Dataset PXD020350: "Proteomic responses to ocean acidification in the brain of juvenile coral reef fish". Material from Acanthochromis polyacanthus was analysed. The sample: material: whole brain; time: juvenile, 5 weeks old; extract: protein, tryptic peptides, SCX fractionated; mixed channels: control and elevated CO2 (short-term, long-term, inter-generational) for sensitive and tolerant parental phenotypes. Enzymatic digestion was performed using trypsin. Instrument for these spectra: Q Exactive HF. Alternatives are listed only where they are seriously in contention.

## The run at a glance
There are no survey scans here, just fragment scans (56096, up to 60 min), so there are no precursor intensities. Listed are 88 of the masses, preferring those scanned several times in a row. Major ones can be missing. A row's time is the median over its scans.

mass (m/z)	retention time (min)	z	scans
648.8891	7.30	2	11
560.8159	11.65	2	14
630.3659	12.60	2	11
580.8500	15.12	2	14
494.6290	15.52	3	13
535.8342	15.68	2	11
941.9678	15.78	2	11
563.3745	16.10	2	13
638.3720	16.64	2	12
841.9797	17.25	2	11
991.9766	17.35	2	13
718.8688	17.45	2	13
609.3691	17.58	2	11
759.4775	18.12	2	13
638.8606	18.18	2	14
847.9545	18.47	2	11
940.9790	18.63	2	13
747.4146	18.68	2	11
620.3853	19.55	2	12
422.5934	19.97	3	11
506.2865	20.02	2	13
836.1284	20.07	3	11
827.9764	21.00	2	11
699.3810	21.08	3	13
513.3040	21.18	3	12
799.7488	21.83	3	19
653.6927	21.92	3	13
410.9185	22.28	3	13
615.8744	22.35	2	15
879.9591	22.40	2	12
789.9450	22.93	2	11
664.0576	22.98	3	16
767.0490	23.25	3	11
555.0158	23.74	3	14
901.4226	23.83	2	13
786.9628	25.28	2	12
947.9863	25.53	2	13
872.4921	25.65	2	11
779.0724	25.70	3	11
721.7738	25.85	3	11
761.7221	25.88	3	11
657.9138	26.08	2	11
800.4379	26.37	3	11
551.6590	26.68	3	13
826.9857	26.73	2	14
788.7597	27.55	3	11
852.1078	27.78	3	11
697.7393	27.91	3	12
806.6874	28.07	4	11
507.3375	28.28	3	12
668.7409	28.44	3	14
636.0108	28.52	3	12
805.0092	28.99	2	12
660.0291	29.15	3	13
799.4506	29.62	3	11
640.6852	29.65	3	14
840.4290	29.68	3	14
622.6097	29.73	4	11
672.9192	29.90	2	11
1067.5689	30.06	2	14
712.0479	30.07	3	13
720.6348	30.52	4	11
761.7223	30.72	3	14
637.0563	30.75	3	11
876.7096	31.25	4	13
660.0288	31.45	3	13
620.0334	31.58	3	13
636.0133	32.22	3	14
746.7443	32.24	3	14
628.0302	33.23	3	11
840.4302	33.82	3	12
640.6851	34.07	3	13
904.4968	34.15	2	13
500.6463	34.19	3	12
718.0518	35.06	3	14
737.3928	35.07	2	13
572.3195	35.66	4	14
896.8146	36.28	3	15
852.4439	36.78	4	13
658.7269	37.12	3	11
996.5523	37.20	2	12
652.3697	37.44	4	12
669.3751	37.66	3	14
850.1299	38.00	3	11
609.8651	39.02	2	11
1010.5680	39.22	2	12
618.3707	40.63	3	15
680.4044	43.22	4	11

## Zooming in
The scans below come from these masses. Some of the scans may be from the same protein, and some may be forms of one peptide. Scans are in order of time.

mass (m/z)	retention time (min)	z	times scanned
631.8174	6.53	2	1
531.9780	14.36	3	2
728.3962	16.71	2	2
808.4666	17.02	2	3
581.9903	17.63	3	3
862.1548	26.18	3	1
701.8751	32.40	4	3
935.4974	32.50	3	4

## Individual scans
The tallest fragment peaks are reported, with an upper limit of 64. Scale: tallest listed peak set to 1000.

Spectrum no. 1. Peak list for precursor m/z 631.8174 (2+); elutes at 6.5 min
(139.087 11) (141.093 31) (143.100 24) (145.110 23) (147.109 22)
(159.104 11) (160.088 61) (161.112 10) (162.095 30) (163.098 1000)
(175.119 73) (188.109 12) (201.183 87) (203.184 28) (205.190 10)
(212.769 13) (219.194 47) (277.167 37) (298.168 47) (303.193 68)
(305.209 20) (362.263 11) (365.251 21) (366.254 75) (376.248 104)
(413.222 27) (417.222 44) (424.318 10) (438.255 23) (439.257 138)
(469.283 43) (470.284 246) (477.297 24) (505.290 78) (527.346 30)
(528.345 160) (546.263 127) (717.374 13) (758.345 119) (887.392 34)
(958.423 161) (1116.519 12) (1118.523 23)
ID: (+304.21)-AEPDEGNAR
Chance of being right: 99%
Lower-ranked matches: none found
Protein: Ubiquitin-conjugating enzyme E2Nb (A0A3Q1FFA2)
Fragment annotation:
(139.087 11)(unknown) (141.093 31)(unknown) (143.100 24)(unknown) (145.110 23)(unknown) (147.109 22)(unknown)
(159.104 11)(unknown) (160.088 61)(unknown) (161.112 10)(unknown) (162.095 30)(unknown) (163.098 1000)(unknown)
(175.119 73)(y1) (188.109 12)(unknown) (201.183 87)(unknown) (203.184 28)(unknown) (205.190 10)(unknown)
(212.769 13)(unknown) (219.194 47)(unknown) (277.167 37)(unknown) (298.168 47)(unknown) (303.193 68)(unknown)
(305.209 20)(unknown) (362.263 11)(unknown) (365.251 21)(unknown) (366.254 75)(unknown) (376.248 104)(b1)
(413.222 27)(unknown) (417.222 44)(y4) (424.318 10)(unknown) (438.255 23)(unknown) (439.257 138)(unknown)
(469.283 43)(unknown) (470.284 246)(unknown) (477.297 24)(a2) (505.290 78)(b2) (527.346 30)(unknown)
(528.345 160)(unknown) (546.263 127)(y5) (717.374 13)(b4) (758.345 119)(y7) (887.392 34)(y8)
(958.423 161)(unknown) (1116.519 12)(unknown) (1118.523 23)(unknown)

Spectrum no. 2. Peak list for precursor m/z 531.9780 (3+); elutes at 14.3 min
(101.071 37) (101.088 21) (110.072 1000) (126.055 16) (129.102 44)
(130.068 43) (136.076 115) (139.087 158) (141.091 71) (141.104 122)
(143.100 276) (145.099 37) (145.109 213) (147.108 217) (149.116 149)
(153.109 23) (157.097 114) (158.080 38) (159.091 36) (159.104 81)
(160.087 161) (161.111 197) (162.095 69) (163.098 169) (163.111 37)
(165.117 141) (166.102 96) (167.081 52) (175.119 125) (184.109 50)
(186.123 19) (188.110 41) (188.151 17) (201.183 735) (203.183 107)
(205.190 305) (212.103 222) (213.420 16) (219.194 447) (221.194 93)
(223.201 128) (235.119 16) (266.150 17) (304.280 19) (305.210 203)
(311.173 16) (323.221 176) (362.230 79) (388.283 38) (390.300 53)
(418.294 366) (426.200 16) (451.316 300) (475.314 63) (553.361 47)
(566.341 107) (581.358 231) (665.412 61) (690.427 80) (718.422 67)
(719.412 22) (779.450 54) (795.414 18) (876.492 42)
ID: (+304.21)-IYHPNVDK(+304.21)
Chance of being right: 99%
Lower-ranked matches: none found
Protein: Ubiquitin-conjugating enzyme E2Nb (A0A3Q1FFA2)
Fragment annotation:
(101.071 37)(unknown) (101.088 21)(unknown) (110.072 1000)(immonium H) (126.055 16)(unknown) (129.102 44)(unknown)
(130.068 43)(unknown) (136.076 115)(immonium Y) (139.087 158)(unknown) (141.091 71)(unknown) (141.104 122)(unknown)
(143.100 276)(unknown) (145.099 37)(unknown) (145.109 213)(unknown) (147.108 217)(unknown) (149.116 149)(unknown)
(153.109 23)(unknown) (157.097 114)(unknown) (158.080 38)(unknown) (159.091 36)(unknown) (159.104 81)(unknown)
(160.087 161)(unknown) (161.111 197)(unknown) (162.095 69)(unknown) (163.098 169)(unknown) (163.111 37)(unknown)
(165.117 141)(unknown) (166.102 96)(unknown) (167.081 52)(unknown) (175.119 125)(unknown) (184.109 50)(unknown)
(186.123 19)(unknown) (188.110 41)(unknown) (188.151 17)(unknown) (201.183 735)(unknown) (203.183 107)(unknown)
(205.190 305)(unknown) (212.103 222)(unknown) (213.420 16)(unknown) (219.194 447)(unknown) (221.194 93)(unknown)
(223.201 128)(unknown) (235.119 16)(unknown) (266.150 17)(unknown) (304.280 19)(unknown) (305.210 203)(whole tag)
(311.173 16)(unknown) (323.221 176)(unknown) (362.230 79)(unknown) (388.283 38)(unknown) (390.300 53)(a1)
(418.294 366)(b1) (426.200 16)(unknown) (451.316 300)(y1) (475.314 63)(unknown) (553.361 47)(a2)
(566.341 107)(y2) (581.358 231)(b2) (665.412 61)(y3) (690.427 80)(a3) (718.422 67)(b3)
(719.412 22)(unknown) (779.450 54)(y4) (795.414 18)(unknown) (876.492 42)(y5)

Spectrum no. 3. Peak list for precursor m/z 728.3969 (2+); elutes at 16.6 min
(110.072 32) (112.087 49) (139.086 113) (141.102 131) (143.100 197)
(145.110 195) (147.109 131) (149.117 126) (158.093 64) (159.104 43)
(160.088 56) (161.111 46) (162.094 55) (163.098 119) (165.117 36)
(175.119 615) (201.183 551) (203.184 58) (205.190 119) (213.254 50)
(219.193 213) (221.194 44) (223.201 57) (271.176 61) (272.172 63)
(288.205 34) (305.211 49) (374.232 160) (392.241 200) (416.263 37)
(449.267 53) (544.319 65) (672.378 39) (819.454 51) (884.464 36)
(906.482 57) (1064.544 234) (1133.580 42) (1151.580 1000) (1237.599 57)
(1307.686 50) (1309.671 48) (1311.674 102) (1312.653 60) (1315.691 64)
ID: (+304.21)-SGTSFQGAGALR
Chance of being right: 99%
Lower-ranked matches: none found
Protein: ATPase plasma membrane Ca2+ transporting 2 (A0A3Q1ENI2)
Fragment annotation:
(110.072 32)(unknown) (112.087 49)(immonium R-NH3) (139.086 113)(unknown) (141.102 131)(unknown) (143.100 197)(unknown)
(145.110 195)(unknown) (147.109 131)(unknown) (149.117 126)(unknown) (158.093 64)(y1-NH3) (159.104 43)(unknown)
(160.088 56)(unknown) (161.111 46)(unknown) (162.094 55)(unknown) (163.098 119)(unknown) (165.117 36)(unknown)
(175.119 615)(y1) (201.183 551)(unknown) (203.184 58)(unknown) (205.190 119)(unknown) (213.254 50)(unknown)
(219.193 213)(unknown) (221.194 44)(unknown) (223.201 57)(unknown) (271.176 61)(y2-NH3) (272.172 63)(unknown)
(288.205 34)(y2) (305.211 49)(whole tag) (374.232 160)(unknown) (392.241 200)(b1) (416.263 37)(y4)
(449.267 53)(b2) (544.319 65)(y6) (672.378 39)(y7) (819.454 51)(y8) (884.464 36)(unknown)
(906.482 57)(y9) (1064.544 234)(y11) (1133.580 42)(unknown) (1151.580 1000)(b10-NH3) (1237.599 57)(unknown)
(1307.686 50)(unknown) (1309.671 48)(unknown) (1311.674 102)(unknown) (1312.653 60)(unknown) (1315.691 64)(unknown)

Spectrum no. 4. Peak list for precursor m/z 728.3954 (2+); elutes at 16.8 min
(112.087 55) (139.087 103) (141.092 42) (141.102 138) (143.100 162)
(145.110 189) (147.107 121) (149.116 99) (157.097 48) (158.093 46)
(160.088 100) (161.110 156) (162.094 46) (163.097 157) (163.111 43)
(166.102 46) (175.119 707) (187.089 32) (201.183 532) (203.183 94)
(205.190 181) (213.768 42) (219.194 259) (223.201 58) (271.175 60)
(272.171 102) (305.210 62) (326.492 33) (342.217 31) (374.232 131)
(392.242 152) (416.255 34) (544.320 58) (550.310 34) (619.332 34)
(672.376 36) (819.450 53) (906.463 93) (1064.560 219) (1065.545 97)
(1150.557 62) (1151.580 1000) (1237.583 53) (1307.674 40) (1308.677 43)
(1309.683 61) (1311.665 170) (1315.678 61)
The same precursor as scan 3 and at about the same time. Shared peaks include scan 3's b1, y1, y4, y6, y7, y8, y9 and y11.
ID: (+304.21)-SGTSFQGAGALR
Chance of being right: 99%
Lower-ranked matches: none found
Protein: ATPase plasma membrane Ca2+ transporting 2 (A0A3Q1ENI2)
Fragment annotation:
(112.087 55)(immonium R-NH3) (139.087 103)(unknown) (141.092 42)(unknown) (141.102 138)(unknown) (143.100 162)(unknown)
(145.110 189)(unknown) (147.107 121)(unknown) (149.116 99)(unknown) (157.097 48)(unknown) (158.093 46)(y1-NH3)
(160.088 100)(unknown) (161.110 156)(unknown) (162.094 46)(unknown) (163.097 157)(unknown) (163.111 43)(unknown)
(166.102 46)(unknown) (175.119 707)(y1) (187.089 32)(unknown) (201.183 532)(unknown) (203.183 94)(unknown)
(205.190 181)(unknown) (213.768 42)(unknown) (219.194 259)(unknown) (223.201 58)(unknown) (271.175 60)(y2-NH3)
(272.171 102)(unknown) (305.210 62)(whole tag) (326.492 33)(unknown) (342.217 31)(y3-NH3) (374.232 131)(unknown)
(392.242 152)(b1) (416.255 34)(y4) (544.320 58)(y6) (550.310 34)(b3) (619.332 34)(b4-H2O)
(672.376 36)(y7) (819.450 53)(y8) (906.463 93)(y9) (1064.560 219)(y11) (1065.545 97)(unknown)
(1150.557 62)(b10-H2O) (1151.580 1000)(b10-NH3) (1237.583 53)(unknown) (1307.674 40)(unknown) (1308.677 43)(unknown)
(1309.683 61)(unknown) (1311.665 170)(unknown) (1315.678 61)(unknown)

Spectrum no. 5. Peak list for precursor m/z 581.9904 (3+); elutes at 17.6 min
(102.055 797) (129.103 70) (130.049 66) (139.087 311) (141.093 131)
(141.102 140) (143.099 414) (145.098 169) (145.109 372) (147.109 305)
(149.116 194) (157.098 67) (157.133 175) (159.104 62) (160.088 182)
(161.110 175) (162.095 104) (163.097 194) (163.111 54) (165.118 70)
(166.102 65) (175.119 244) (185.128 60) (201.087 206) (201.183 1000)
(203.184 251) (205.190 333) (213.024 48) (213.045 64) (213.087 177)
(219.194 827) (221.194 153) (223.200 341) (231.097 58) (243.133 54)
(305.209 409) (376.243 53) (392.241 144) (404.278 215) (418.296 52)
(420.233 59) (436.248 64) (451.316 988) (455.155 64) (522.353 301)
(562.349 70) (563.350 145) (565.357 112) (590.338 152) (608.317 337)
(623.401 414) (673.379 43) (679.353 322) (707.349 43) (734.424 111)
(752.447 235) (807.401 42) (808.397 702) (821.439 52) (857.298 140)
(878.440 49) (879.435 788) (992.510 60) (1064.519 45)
ID: (+304.21)-SSEAEAIETAK(+304.21)
Chance of being right: 99%
Lower-ranked matches: none found
Protein: Ubiquitin-conjugating enzyme E2Nb (A0A3Q1FFA2)
Fragment annotation:
(102.055 797)(immonium E) (129.103 70)(unknown) (130.049 66)(unknown) (139.087 311)(unknown) (141.093 131)(unknown)
(141.102 140)(unknown) (143.099 414)(unknown) (145.098 169)(unknown) (145.109 372)(unknown) (147.109 305)(unknown)
(149.116 194)(unknown) (157.098 67)(unknown) (157.133 175)(unknown) (159.104 62)(unknown) (160.088 182)(unknown)
(161.110 175)(unknown) (162.095 104)(unknown) (163.097 194)(unknown) (163.111 54)(unknown) (165.118 70)(unknown)
(166.102 65)(unknown) (175.119 244)(unknown) (185.128 60)(unknown) (201.087 206)(unknown) (201.183 1000)(unknown)
(203.184 251)(unknown) (205.190 333)(unknown) (213.024 48)(unknown) (213.045 64)(unknown) (213.087 177)(unknown)
(219.194 827)(unknown) (221.194 153)(unknown) (223.200 341)(unknown) (231.097 58)(unknown) (243.133 54)(unknown)
(305.209 409)(whole tag) (376.243 53)(unknown) (392.241 144)(b1) (404.278 215)(unknown) (418.296 52)(unknown)
(420.233 59)(unknown) (436.248 64)(unknown) (451.316 988)(y1) (455.155 64)(unknown) (522.353 301)(y2)
(562.349 70)(unknown) (563.350 145)(unknown) (565.357 112)(unknown) (590.338 152)(unknown) (608.317 337)(b3)
(623.401 414)(y3) (673.379 43)(unknown) (679.353 322)(b4) (707.349 43)(unknown) (734.424 111)(y4-H2O)
(752.447 235)(y4) (807.401 42)(unknown) (808.397 702)(b5) (821.439 52)(unknown) (857.298 140)(unknown)
(878.440 49)(unknown) (879.435 788)(b6) (992.510 60)(b7) (1064.519 45)(unknown)

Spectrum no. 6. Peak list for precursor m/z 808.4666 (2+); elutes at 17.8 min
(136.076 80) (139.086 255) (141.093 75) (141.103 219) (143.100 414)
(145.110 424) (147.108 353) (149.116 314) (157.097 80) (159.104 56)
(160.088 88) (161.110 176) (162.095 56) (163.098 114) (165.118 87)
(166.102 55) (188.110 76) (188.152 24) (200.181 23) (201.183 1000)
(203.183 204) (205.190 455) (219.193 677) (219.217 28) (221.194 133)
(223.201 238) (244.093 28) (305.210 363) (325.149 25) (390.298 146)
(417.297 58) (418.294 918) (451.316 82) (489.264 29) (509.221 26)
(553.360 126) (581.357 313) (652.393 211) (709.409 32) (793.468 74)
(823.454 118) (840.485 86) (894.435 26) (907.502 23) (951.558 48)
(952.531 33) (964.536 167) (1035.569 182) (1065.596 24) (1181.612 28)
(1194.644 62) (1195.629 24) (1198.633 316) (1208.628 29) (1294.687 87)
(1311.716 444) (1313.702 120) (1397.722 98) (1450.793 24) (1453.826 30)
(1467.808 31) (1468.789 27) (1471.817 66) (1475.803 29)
ID: (+304.21)-LYAGNK(+304.21)NEV
Chance of being right: 99%
Lower-ranked matches: none found
Protein: Ubiquitin-conjugating enzyme E2Nb (A0A3Q1FFA2)
Fragment annotation:
(136.076 80)(immonium Y) (139.086 255)(unknown) (141.093 75)(unknown) (141.103 219)(unknown) (143.100 414)(unknown)
(145.110 424)(unknown) (147.108 353)(unknown) (149.116 314)(unknown) (157.097 80)(unknown) (159.104 56)(unknown)
(160.088 88)(unknown) (161.110 176)(unknown) (162.095 56)(unknown) (163.098 114)(unknown) (165.118 87)(unknown)
(166.102 55)(unknown) (188.110 76)(unknown) (188.152 24)(unknown) (200.181 23)(unknown) (201.183 1000)(unknown)
(203.183 204)(unknown) (205.190 455)(unknown) (219.193 677)(unknown) (219.217 28)(unknown) (221.194 133)(unknown)
(223.201 238)(unknown) (244.093 28)(unknown) (305.210 363)(whole tag) (325.149 25)(unknown) (390.298 146)(a1)
(417.297 58)(unknown) (418.294 918)(b1) (451.316 82)(unknown) (489.264 29)(unknown) (509.221 26)(unknown)
(553.360 126)(a2) (581.357 313)(b2) (652.393 211)(b3) (709.409 32)(b4) (793.468 74)(y4)
(823.454 118)(b5) (840.485 86)(unknown) (894.435 26)(unknown) (907.502 23)(y5) (951.558 48)(unknown)
(952.531 33)(unknown) (964.536 167)(y6) (1035.569 182)(y7) (1065.596 24)(unknown) (1181.612 28)(y8-NH3)
(1194.644 62)(unknown) (1195.629 24)(unknown) (1198.633 316)(y8) (1208.628 29)(unknown) (1294.687 87)(unknown)
(1311.716 444)(unknown) (1313.702 120)(unknown) (1397.722 98)(unknown) (1450.793 24)(unknown) (1453.826 30)(unknown)
(1467.808 31)(unknown) (1468.789 27)(unknown) (1471.817 66)(unknown) (1475.803 29)(unknown)

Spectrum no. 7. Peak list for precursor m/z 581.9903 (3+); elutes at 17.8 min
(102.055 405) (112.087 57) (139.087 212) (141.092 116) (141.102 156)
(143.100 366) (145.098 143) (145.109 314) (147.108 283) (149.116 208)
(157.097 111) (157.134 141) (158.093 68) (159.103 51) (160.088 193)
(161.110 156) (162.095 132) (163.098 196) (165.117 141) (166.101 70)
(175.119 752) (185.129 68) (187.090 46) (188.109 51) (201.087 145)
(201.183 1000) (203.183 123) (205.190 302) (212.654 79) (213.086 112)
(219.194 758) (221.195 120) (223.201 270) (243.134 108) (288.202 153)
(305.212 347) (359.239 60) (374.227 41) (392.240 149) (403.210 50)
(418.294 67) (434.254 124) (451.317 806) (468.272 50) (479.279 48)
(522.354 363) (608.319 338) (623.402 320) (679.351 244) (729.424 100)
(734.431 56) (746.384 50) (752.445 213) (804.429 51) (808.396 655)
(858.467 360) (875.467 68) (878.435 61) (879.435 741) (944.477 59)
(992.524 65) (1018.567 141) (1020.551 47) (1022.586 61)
The same precursor as scan 5 and at about the same time. The peaks in common include scan 5's b4, b5, b6, b7, y1, y2, y3 and y4.
ID: (+304.21)-SSEAEAIETAK(+304.21)
Chance of being right: 99%
Lower-ranked matches: none found
Protein: Ubiquitin-conjugating enzyme E2Nb (A0A3Q1FFA2)
Fragment annotation:
(102.055 405)(immonium E) (112.087 57)(unknown) (139.087 212)(unknown) (141.092 116)(unknown) (141.102 156)(unknown)
(143.100 366)(unknown) (145.098 143)(unknown) (145.109 314)(unknown) (147.108 283)(unknown) (149.116 208)(unknown)
(157.097 111)(unknown) (157.134 141)(unknown) (158.093 68)(unknown) (159.103 51)(unknown) (160.088 193)(unknown)
(161.110 156)(unknown) (162.095 132)(unknown) (163.098 196)(unknown) (165.117 141)(unknown) (166.101 70)(unknown)
(175.119 752)(unknown) (185.129 68)(unknown) (187.090 46)(unknown) (188.109 51)(unknown) (201.087 145)(unknown)
(201.183 1000)(unknown) (203.183 123)(unknown) (205.190 302)(unknown) (212.654 79)(unknown) (213.086 112)(unknown)
(219.194 758)(unknown) (221.195 120)(unknown) (223.201 270)(unknown) (243.134 108)(unknown) (288.202 153)(unknown)
(305.212 347)(whole tag) (359.239 60)(unknown) (374.227 41)(unknown) (392.240 149)(b1) (403.210 50)(unknown)
(418.294 67)(unknown) (434.254 124)(unknown) (451.317 806)(y1) (468.272 50)(unknown) (479.279 48)(b2)
(522.354 363)(y2) (608.319 338)(b3) (623.402 320)(y3) (679.351 244)(b4) (729.424 100)(unknown)
(734.431 56)(y4-H2O) (746.384 50)(unknown) (752.445 213)(y4) (804.429 51)(unknown) (808.396 655)(b5)
(858.467 360)(unknown) (875.467 68)(unknown) (878.435 61)(unknown) (879.435 741)(b6) (944.477 59)(unknown)
(992.524 65)(b7) (1018.567 141)(unknown) (1020.551 47)(unknown) (1022.586 61)(unknown)

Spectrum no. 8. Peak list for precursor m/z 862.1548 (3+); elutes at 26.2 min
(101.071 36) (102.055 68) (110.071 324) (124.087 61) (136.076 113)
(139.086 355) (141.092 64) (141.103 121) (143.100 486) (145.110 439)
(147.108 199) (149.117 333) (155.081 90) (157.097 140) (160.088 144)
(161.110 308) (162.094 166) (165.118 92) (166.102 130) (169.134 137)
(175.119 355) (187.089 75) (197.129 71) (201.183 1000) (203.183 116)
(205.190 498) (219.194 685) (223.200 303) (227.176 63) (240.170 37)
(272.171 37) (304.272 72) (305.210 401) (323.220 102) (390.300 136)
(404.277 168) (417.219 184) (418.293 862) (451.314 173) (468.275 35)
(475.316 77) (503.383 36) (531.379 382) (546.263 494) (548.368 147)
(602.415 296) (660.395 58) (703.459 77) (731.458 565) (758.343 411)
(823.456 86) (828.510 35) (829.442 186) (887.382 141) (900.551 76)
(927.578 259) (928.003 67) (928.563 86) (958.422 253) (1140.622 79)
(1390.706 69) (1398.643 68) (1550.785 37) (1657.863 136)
Compared with scan 1, this peptide measures about 1321.82 Da heavier. The peaks in common include that scan's y1, y4, y5, y7 and y8.
ID: (+304.21)-LLAEPVPGIK(+304.21)AEPDEGNAR
Chance of being right: 99%
Lower-ranked matches: none found
Protein: Ubiquitin-conjugating enzyme E2Nb (A0A3Q1FFA2)
Fragment annotation:
(101.071 36)(unknown) (102.055 68)(immonium E) (110.071 324)(unknown) (124.087 61)(unknown) (136.076 113)(unknown)
(139.086 355)(unknown) (141.092 64)(unknown) (141.103 121)(unknown) (143.100 486)(unknown) (145.110 439)(unknown)
(147.108 199)(unknown) (149.117 333)(unknown) (155.081 90)(unknown) (157.097 140)(unknown) (160.088 144)(unknown)
(161.110 308)(unknown) (162.094 166)(unknown) (165.118 92)(unknown) (166.102 130)(unknown) (169.134 137)(unknown)
(175.119 355)(y1) (187.089 75)(unknown) (197.129 71)(unknown) (201.183 1000)(unknown) (203.183 116)(unknown)
(205.190 498)(unknown) (219.194 685)(unknown) (223.200 303)(unknown) (227.176 63)(unknown) (240.170 37)(unknown)
(272.171 37)(unknown) (304.272 72)(unknown) (305.210 401)(whole tag) (323.220 102)(unknown) (390.300 136)(a1)
(404.277 168)(unknown) (417.219 184)(y4) (418.293 862)(b1) (451.314 173)(unknown) (468.275 35)(unknown)
(475.316 77)(unknown) (503.383 36)(a2) (531.379 382)(b2) (546.263 494)(y5) (548.368 147)(unknown)
(602.415 296)(b3) (660.395 58)(unknown) (703.459 77)(a4) (731.458 565)(b4) (758.343 411)(y7)
(823.456 86)(unknown) (828.510 35)(b5) (829.442 186)(y13++) (887.382 141)(y8) (900.551 76)(unknown)
(927.578 259)(b6) (928.003 67)(unknown) (928.563 86)(unknown) (958.422 253)(y9) (1140.622 79)(unknown)
(1390.706 69)(y10) (1398.643 68)(unknown) (1550.785 37)(unknown) (1657.863 136)(y13)

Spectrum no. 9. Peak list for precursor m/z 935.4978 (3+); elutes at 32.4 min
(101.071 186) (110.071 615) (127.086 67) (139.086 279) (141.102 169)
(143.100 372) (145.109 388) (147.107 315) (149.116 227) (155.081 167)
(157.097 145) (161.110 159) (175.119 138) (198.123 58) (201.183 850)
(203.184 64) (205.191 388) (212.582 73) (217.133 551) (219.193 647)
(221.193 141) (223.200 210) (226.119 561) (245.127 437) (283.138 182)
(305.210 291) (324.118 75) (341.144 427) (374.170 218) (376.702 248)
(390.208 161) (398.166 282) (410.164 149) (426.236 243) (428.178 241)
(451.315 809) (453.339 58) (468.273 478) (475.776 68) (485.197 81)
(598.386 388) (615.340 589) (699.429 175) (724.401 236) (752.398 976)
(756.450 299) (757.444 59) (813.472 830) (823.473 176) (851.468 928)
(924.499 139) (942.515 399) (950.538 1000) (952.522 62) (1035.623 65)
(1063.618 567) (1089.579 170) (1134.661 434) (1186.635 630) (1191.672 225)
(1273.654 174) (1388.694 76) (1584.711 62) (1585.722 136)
ID: (+304.21)-YFHVVIAGPQDSPFEGGTFK(+304.21)
Chance of being right: 99%
Lower-ranked matches: none found
Protein: Ubiquitin-conjugating enzyme E2Nb (A0A3Q1FFA2)
Fragment annotation:
(101.071 186)(immonium Q) (110.071 615)(immonium H) (127.086 67)(int. GP-CO) (139.086 279)(unknown) (141.102 169)(unknown)
(143.100 372)(unknown) (145.109 388)(unknown) (147.107 315)(unknown) (149.116 227)(unknown) (155.081 167)(int. GP)
(157.097 145)(unknown) (161.110 159)(unknown) (175.119 138)(unknown) (198.123 58)(int. PQ-CO) (201.183 850)(unknown)
(203.184 64)(unknown) (205.191 388)(unknown) (212.582 73)(unknown) (217.133 551)(int. PF-CO) (219.193 647)(unknown)
(221.193 141)(unknown) (223.200 210)(unknown) (226.119 561)(int. PQ) (245.127 437)(int. PF) (283.138 182)(int. GPQ)
(305.210 291)(whole tag) (324.118 75)(unknown) (341.144 427)(int. PQD) (374.170 218)(int. PFE) (376.702 248)(b3++)
(390.208 161)(unknown) (398.166 282)(int. GPQD) (410.164 149)(unknown) (426.236 243)(b4++) (428.178 241)(int. PQDS)
(451.315 809)(y1) (453.339 58)(unknown) (468.273 478)(b1) (475.776 68)(b5++) (485.197 81)(unknown)
(598.386 388)(y2) (615.340 589)(b2) (699.429 175)(y3) (724.401 236)(a3) (752.398 976)(b3)
(756.450 299)(y4) (757.444 59)(unknown) (813.472 830)(y5) (823.473 176)(a4) (851.468 928)(b4)
(924.499 139)(y6-H2O) (942.515 399)(y6) (950.538 1000)(b5) (952.522 62)(unknown) (1035.623 65)(a6)
(1063.618 567)(b6) (1089.579 170)(y7) (1134.661 434)(b7) (1186.635 630)(y8) (1191.672 225)(b8)
(1273.654 174)(y9) (1388.694 76)(y10) (1584.711 62)(unknown) (1585.722 136)(unknown)

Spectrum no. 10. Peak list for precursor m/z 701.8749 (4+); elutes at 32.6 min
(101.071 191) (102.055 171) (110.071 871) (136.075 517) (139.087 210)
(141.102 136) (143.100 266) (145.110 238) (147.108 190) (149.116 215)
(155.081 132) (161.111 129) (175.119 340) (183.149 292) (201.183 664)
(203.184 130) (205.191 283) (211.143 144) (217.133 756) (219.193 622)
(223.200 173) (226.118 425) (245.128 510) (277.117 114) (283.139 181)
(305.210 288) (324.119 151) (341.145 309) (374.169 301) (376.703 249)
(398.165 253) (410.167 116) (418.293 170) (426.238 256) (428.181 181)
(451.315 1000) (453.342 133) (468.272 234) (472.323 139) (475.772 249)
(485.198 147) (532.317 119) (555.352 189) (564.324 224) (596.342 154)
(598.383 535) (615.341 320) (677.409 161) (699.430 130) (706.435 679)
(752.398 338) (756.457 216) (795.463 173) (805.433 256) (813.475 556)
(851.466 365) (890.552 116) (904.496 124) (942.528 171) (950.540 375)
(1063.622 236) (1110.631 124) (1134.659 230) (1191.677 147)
The same neutral mass as scan 9, at another charge and at about the same time. The peaks in common include scan 9's b7, b8, y1, y2, y3, y4, y5 and y6.
ID: (+304.21)-YFHVVIAGPQDSPFEGGTFK(+304.21)
Chance of being right: 99%
Lower-ranked matches: none found
Protein: Ubiquitin-conjugating enzyme E2Nb (A0A3Q1FFA2)
Fragment annotation:
(101.071 191)(immonium Q) (102.055 171)(immonium E) (110.071 871)(immonium H) (136.075 517)(immonium Y) (139.087 210)(unknown)
(141.102 136)(unknown) (143.100 266)(unknown) (145.110 238)(unknown) (147.108 190)(unknown) (149.116 215)(unknown)
(155.081 132)(int. GP) (161.111 129)(unknown) (175.119 340)(unknown) (183.149 292)(unknown) (201.183 664)(unknown)
(203.184 130)(unknown) (205.191 283)(unknown) (211.143 144)(unknown) (217.133 756)(int. PF-CO) (219.193 622)(unknown)
(223.200 173)(unknown) (226.118 425)(int. PQ) (245.128 510)(int. PF) (277.117 114)(int. FE) (283.139 181)(int. GPQ)
(305.210 288)(whole tag) (324.119 151)(unknown) (341.145 309)(int. PQD) (374.169 301)(int. PFE) (376.703 249)(b3++)
(398.165 253)(int. GPQD) (410.167 116)(unknown) (418.293 170)(unknown) (426.238 256)(b4++) (428.181 181)(unknown)
(451.315 1000)(y1) (453.342 133)(unknown) (468.272 234)(b1) (472.323 139)(unknown) (475.772 249)(b5++)
(485.198 147)(unknown) (532.317 119)(b6++) (555.352 189)(unknown) (564.324 224)(unknown) (596.342 154)(b8++)
(598.383 535)(y2) (615.341 320)(b2) (677.409 161)(unknown) (699.430 130)(y3) (706.435 679)(unknown)
(752.398 338)(b3) (756.457 216)(y4) (795.463 173)(y5-H2O) (805.433 256)(unknown) (813.475 556)(y5)
(851.466 365)(b4) (890.552 116)(unknown) (904.496 124)(unknown) (942.528 171)(y6) (950.540 375)(b5)
(1063.622 236)(b6) (1110.631 124)(unknown) (1134.659 230)(b7) (1191.677 147)(b8)

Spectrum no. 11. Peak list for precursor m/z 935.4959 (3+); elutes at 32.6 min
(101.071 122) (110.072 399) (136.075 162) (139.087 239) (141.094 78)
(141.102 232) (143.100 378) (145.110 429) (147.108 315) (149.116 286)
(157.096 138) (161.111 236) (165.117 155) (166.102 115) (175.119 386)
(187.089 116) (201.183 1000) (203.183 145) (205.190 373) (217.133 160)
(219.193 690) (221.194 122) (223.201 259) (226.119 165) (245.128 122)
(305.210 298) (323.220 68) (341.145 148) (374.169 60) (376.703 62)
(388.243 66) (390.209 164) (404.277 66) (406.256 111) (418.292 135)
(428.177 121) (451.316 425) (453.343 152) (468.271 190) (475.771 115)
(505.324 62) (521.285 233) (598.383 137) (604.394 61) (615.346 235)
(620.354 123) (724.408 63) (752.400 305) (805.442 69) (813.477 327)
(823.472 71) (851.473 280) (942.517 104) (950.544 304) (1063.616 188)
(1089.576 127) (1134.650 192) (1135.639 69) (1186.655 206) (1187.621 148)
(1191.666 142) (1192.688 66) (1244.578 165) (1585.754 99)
Same neutral mass as scan 10, in a different charge state and at about the same time. Shared peaks include scan 10's b5++, b6, b7, b8, y1, y2, y5 and y6.
ID: (+304.21)-YFHVVIAGPQDSPFEGGTFK(+304.21)
Chance of being right: 99%
Lower-ranked matches: none found
Protein: Ubiquitin-conjugating enzyme E2Nb (A0A3Q1FFA2)
Fragment annotation:
(101.071 122)(immonium Q) (110.072 399)(immonium H) (136.075 162)(immonium Y) (139.087 239)(unknown) (141.094 78)(unknown)
(141.102 232)(unknown) (143.100 378)(unknown) (145.110 429)(unknown) (147.108 315)(unknown) (149.116 286)(unknown)
(157.096 138)(unknown) (161.111 236)(unknown) (165.117 155)(unknown) (166.102 115)(unknown) (175.119 386)(unknown)
(187.089 116)(unknown) (201.183 1000)(unknown) (203.183 145)(unknown) (205.190 373)(unknown) (217.133 160)(unknown)
(219.193 690)(unknown) (221.194 122)(unknown) (223.201 259)(unknown) (226.119 165)(int. AGP) (245.128 122)(unknown)
(305.210 298)(whole tag) (323.220 68)(unknown) (341.145 148)(int. PQD) (374.169 60)(int. PFE) (376.703 62)(b3++)
(388.243 66)(unknown) (390.209 164)(unknown) (404.277 66)(unknown) (406.256 111)(unknown) (418.292 135)(unknown)
(428.177 121)(int. PQDS) (451.316 425)(y1) (453.343 152)(unknown) (468.271 190)(b1) (475.771 115)(b5++)
(505.324 62)(unknown) (521.285 233)(unknown) (598.383 137)(y2) (604.394 61)(unknown) (615.346 235)(b2)
(620.354 123)(unknown) (724.408 63)(a3) (752.400 305)(b3) (805.442 69)(unknown) (813.477 327)(y5)
(823.472 71)(a4) (851.473 280)(b4) (942.517 104)(y6) (950.544 304)(b5) (1063.616 188)(b6)
(1089.576 127)(y7) (1134.650 192)(b7) (1135.639 69)(unknown) (1186.655 206)(y8) (1187.621 148)(unknown)
(1191.666 142)(b8) (1192.688 66)(unknown) (1244.578 165)(unknown) (1585.754 99)(unknown)

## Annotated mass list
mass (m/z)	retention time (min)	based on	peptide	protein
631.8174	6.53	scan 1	(+304.21)-AEPDEGNAR	Ubiquitin-conjugating enzyme E2Nb (A0A3Q1FFA2)
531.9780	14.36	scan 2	(+304.21)-IYHPNVDK(+304.21)	Ubiquitin-conjugating enzyme E2Nb (A0A3Q1FFA2)
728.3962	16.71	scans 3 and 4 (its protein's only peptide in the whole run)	(+304.21)-SGTSFQGAGALR	ATPase plasma membrane Ca2+ transporting 2 (A0A3Q1ENI2) (rests on one peptide)
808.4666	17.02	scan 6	(+304.21)-LYAGNK(+304.21)NEV	Ubiquitin-conjugating enzyme E2Nb (A0A3Q1FFA2)
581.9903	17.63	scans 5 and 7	(+304.21)-SSEAEAIETAK(+304.21)	Ubiquitin-conjugating enzyme E2Nb (A0A3Q1FFA2)
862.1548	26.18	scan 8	(+304.21)-LLAEPVPGIK(+304.21)AEPDEGNAR	Ubiquitin-conjugating enzyme E2Nb (A0A3Q1FFA2)
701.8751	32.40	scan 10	(+304.21)-YFHVVIAGPQDSPFEGGTFK(+304.21)	Ubiquitin-conjugating enzyme E2Nb (A0A3Q1FFA2)
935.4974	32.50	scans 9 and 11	(+304.21)-YFHVVIAGPQDSPFEGGTFK(+304.21)	Ubiquitin-conjugating enzyme E2Nb (A0A3Q1FFA2)

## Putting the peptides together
- Scans 1, 2, 5, 6, 7, 8, 9, 10 and 11: 6 peptides of Ubiquitin-conjugating enzyme E2Nb (A0A3Q1FFA2). These scans cover residues 15-53, 75-82, 131-141 and 146-154 of its 154 residues.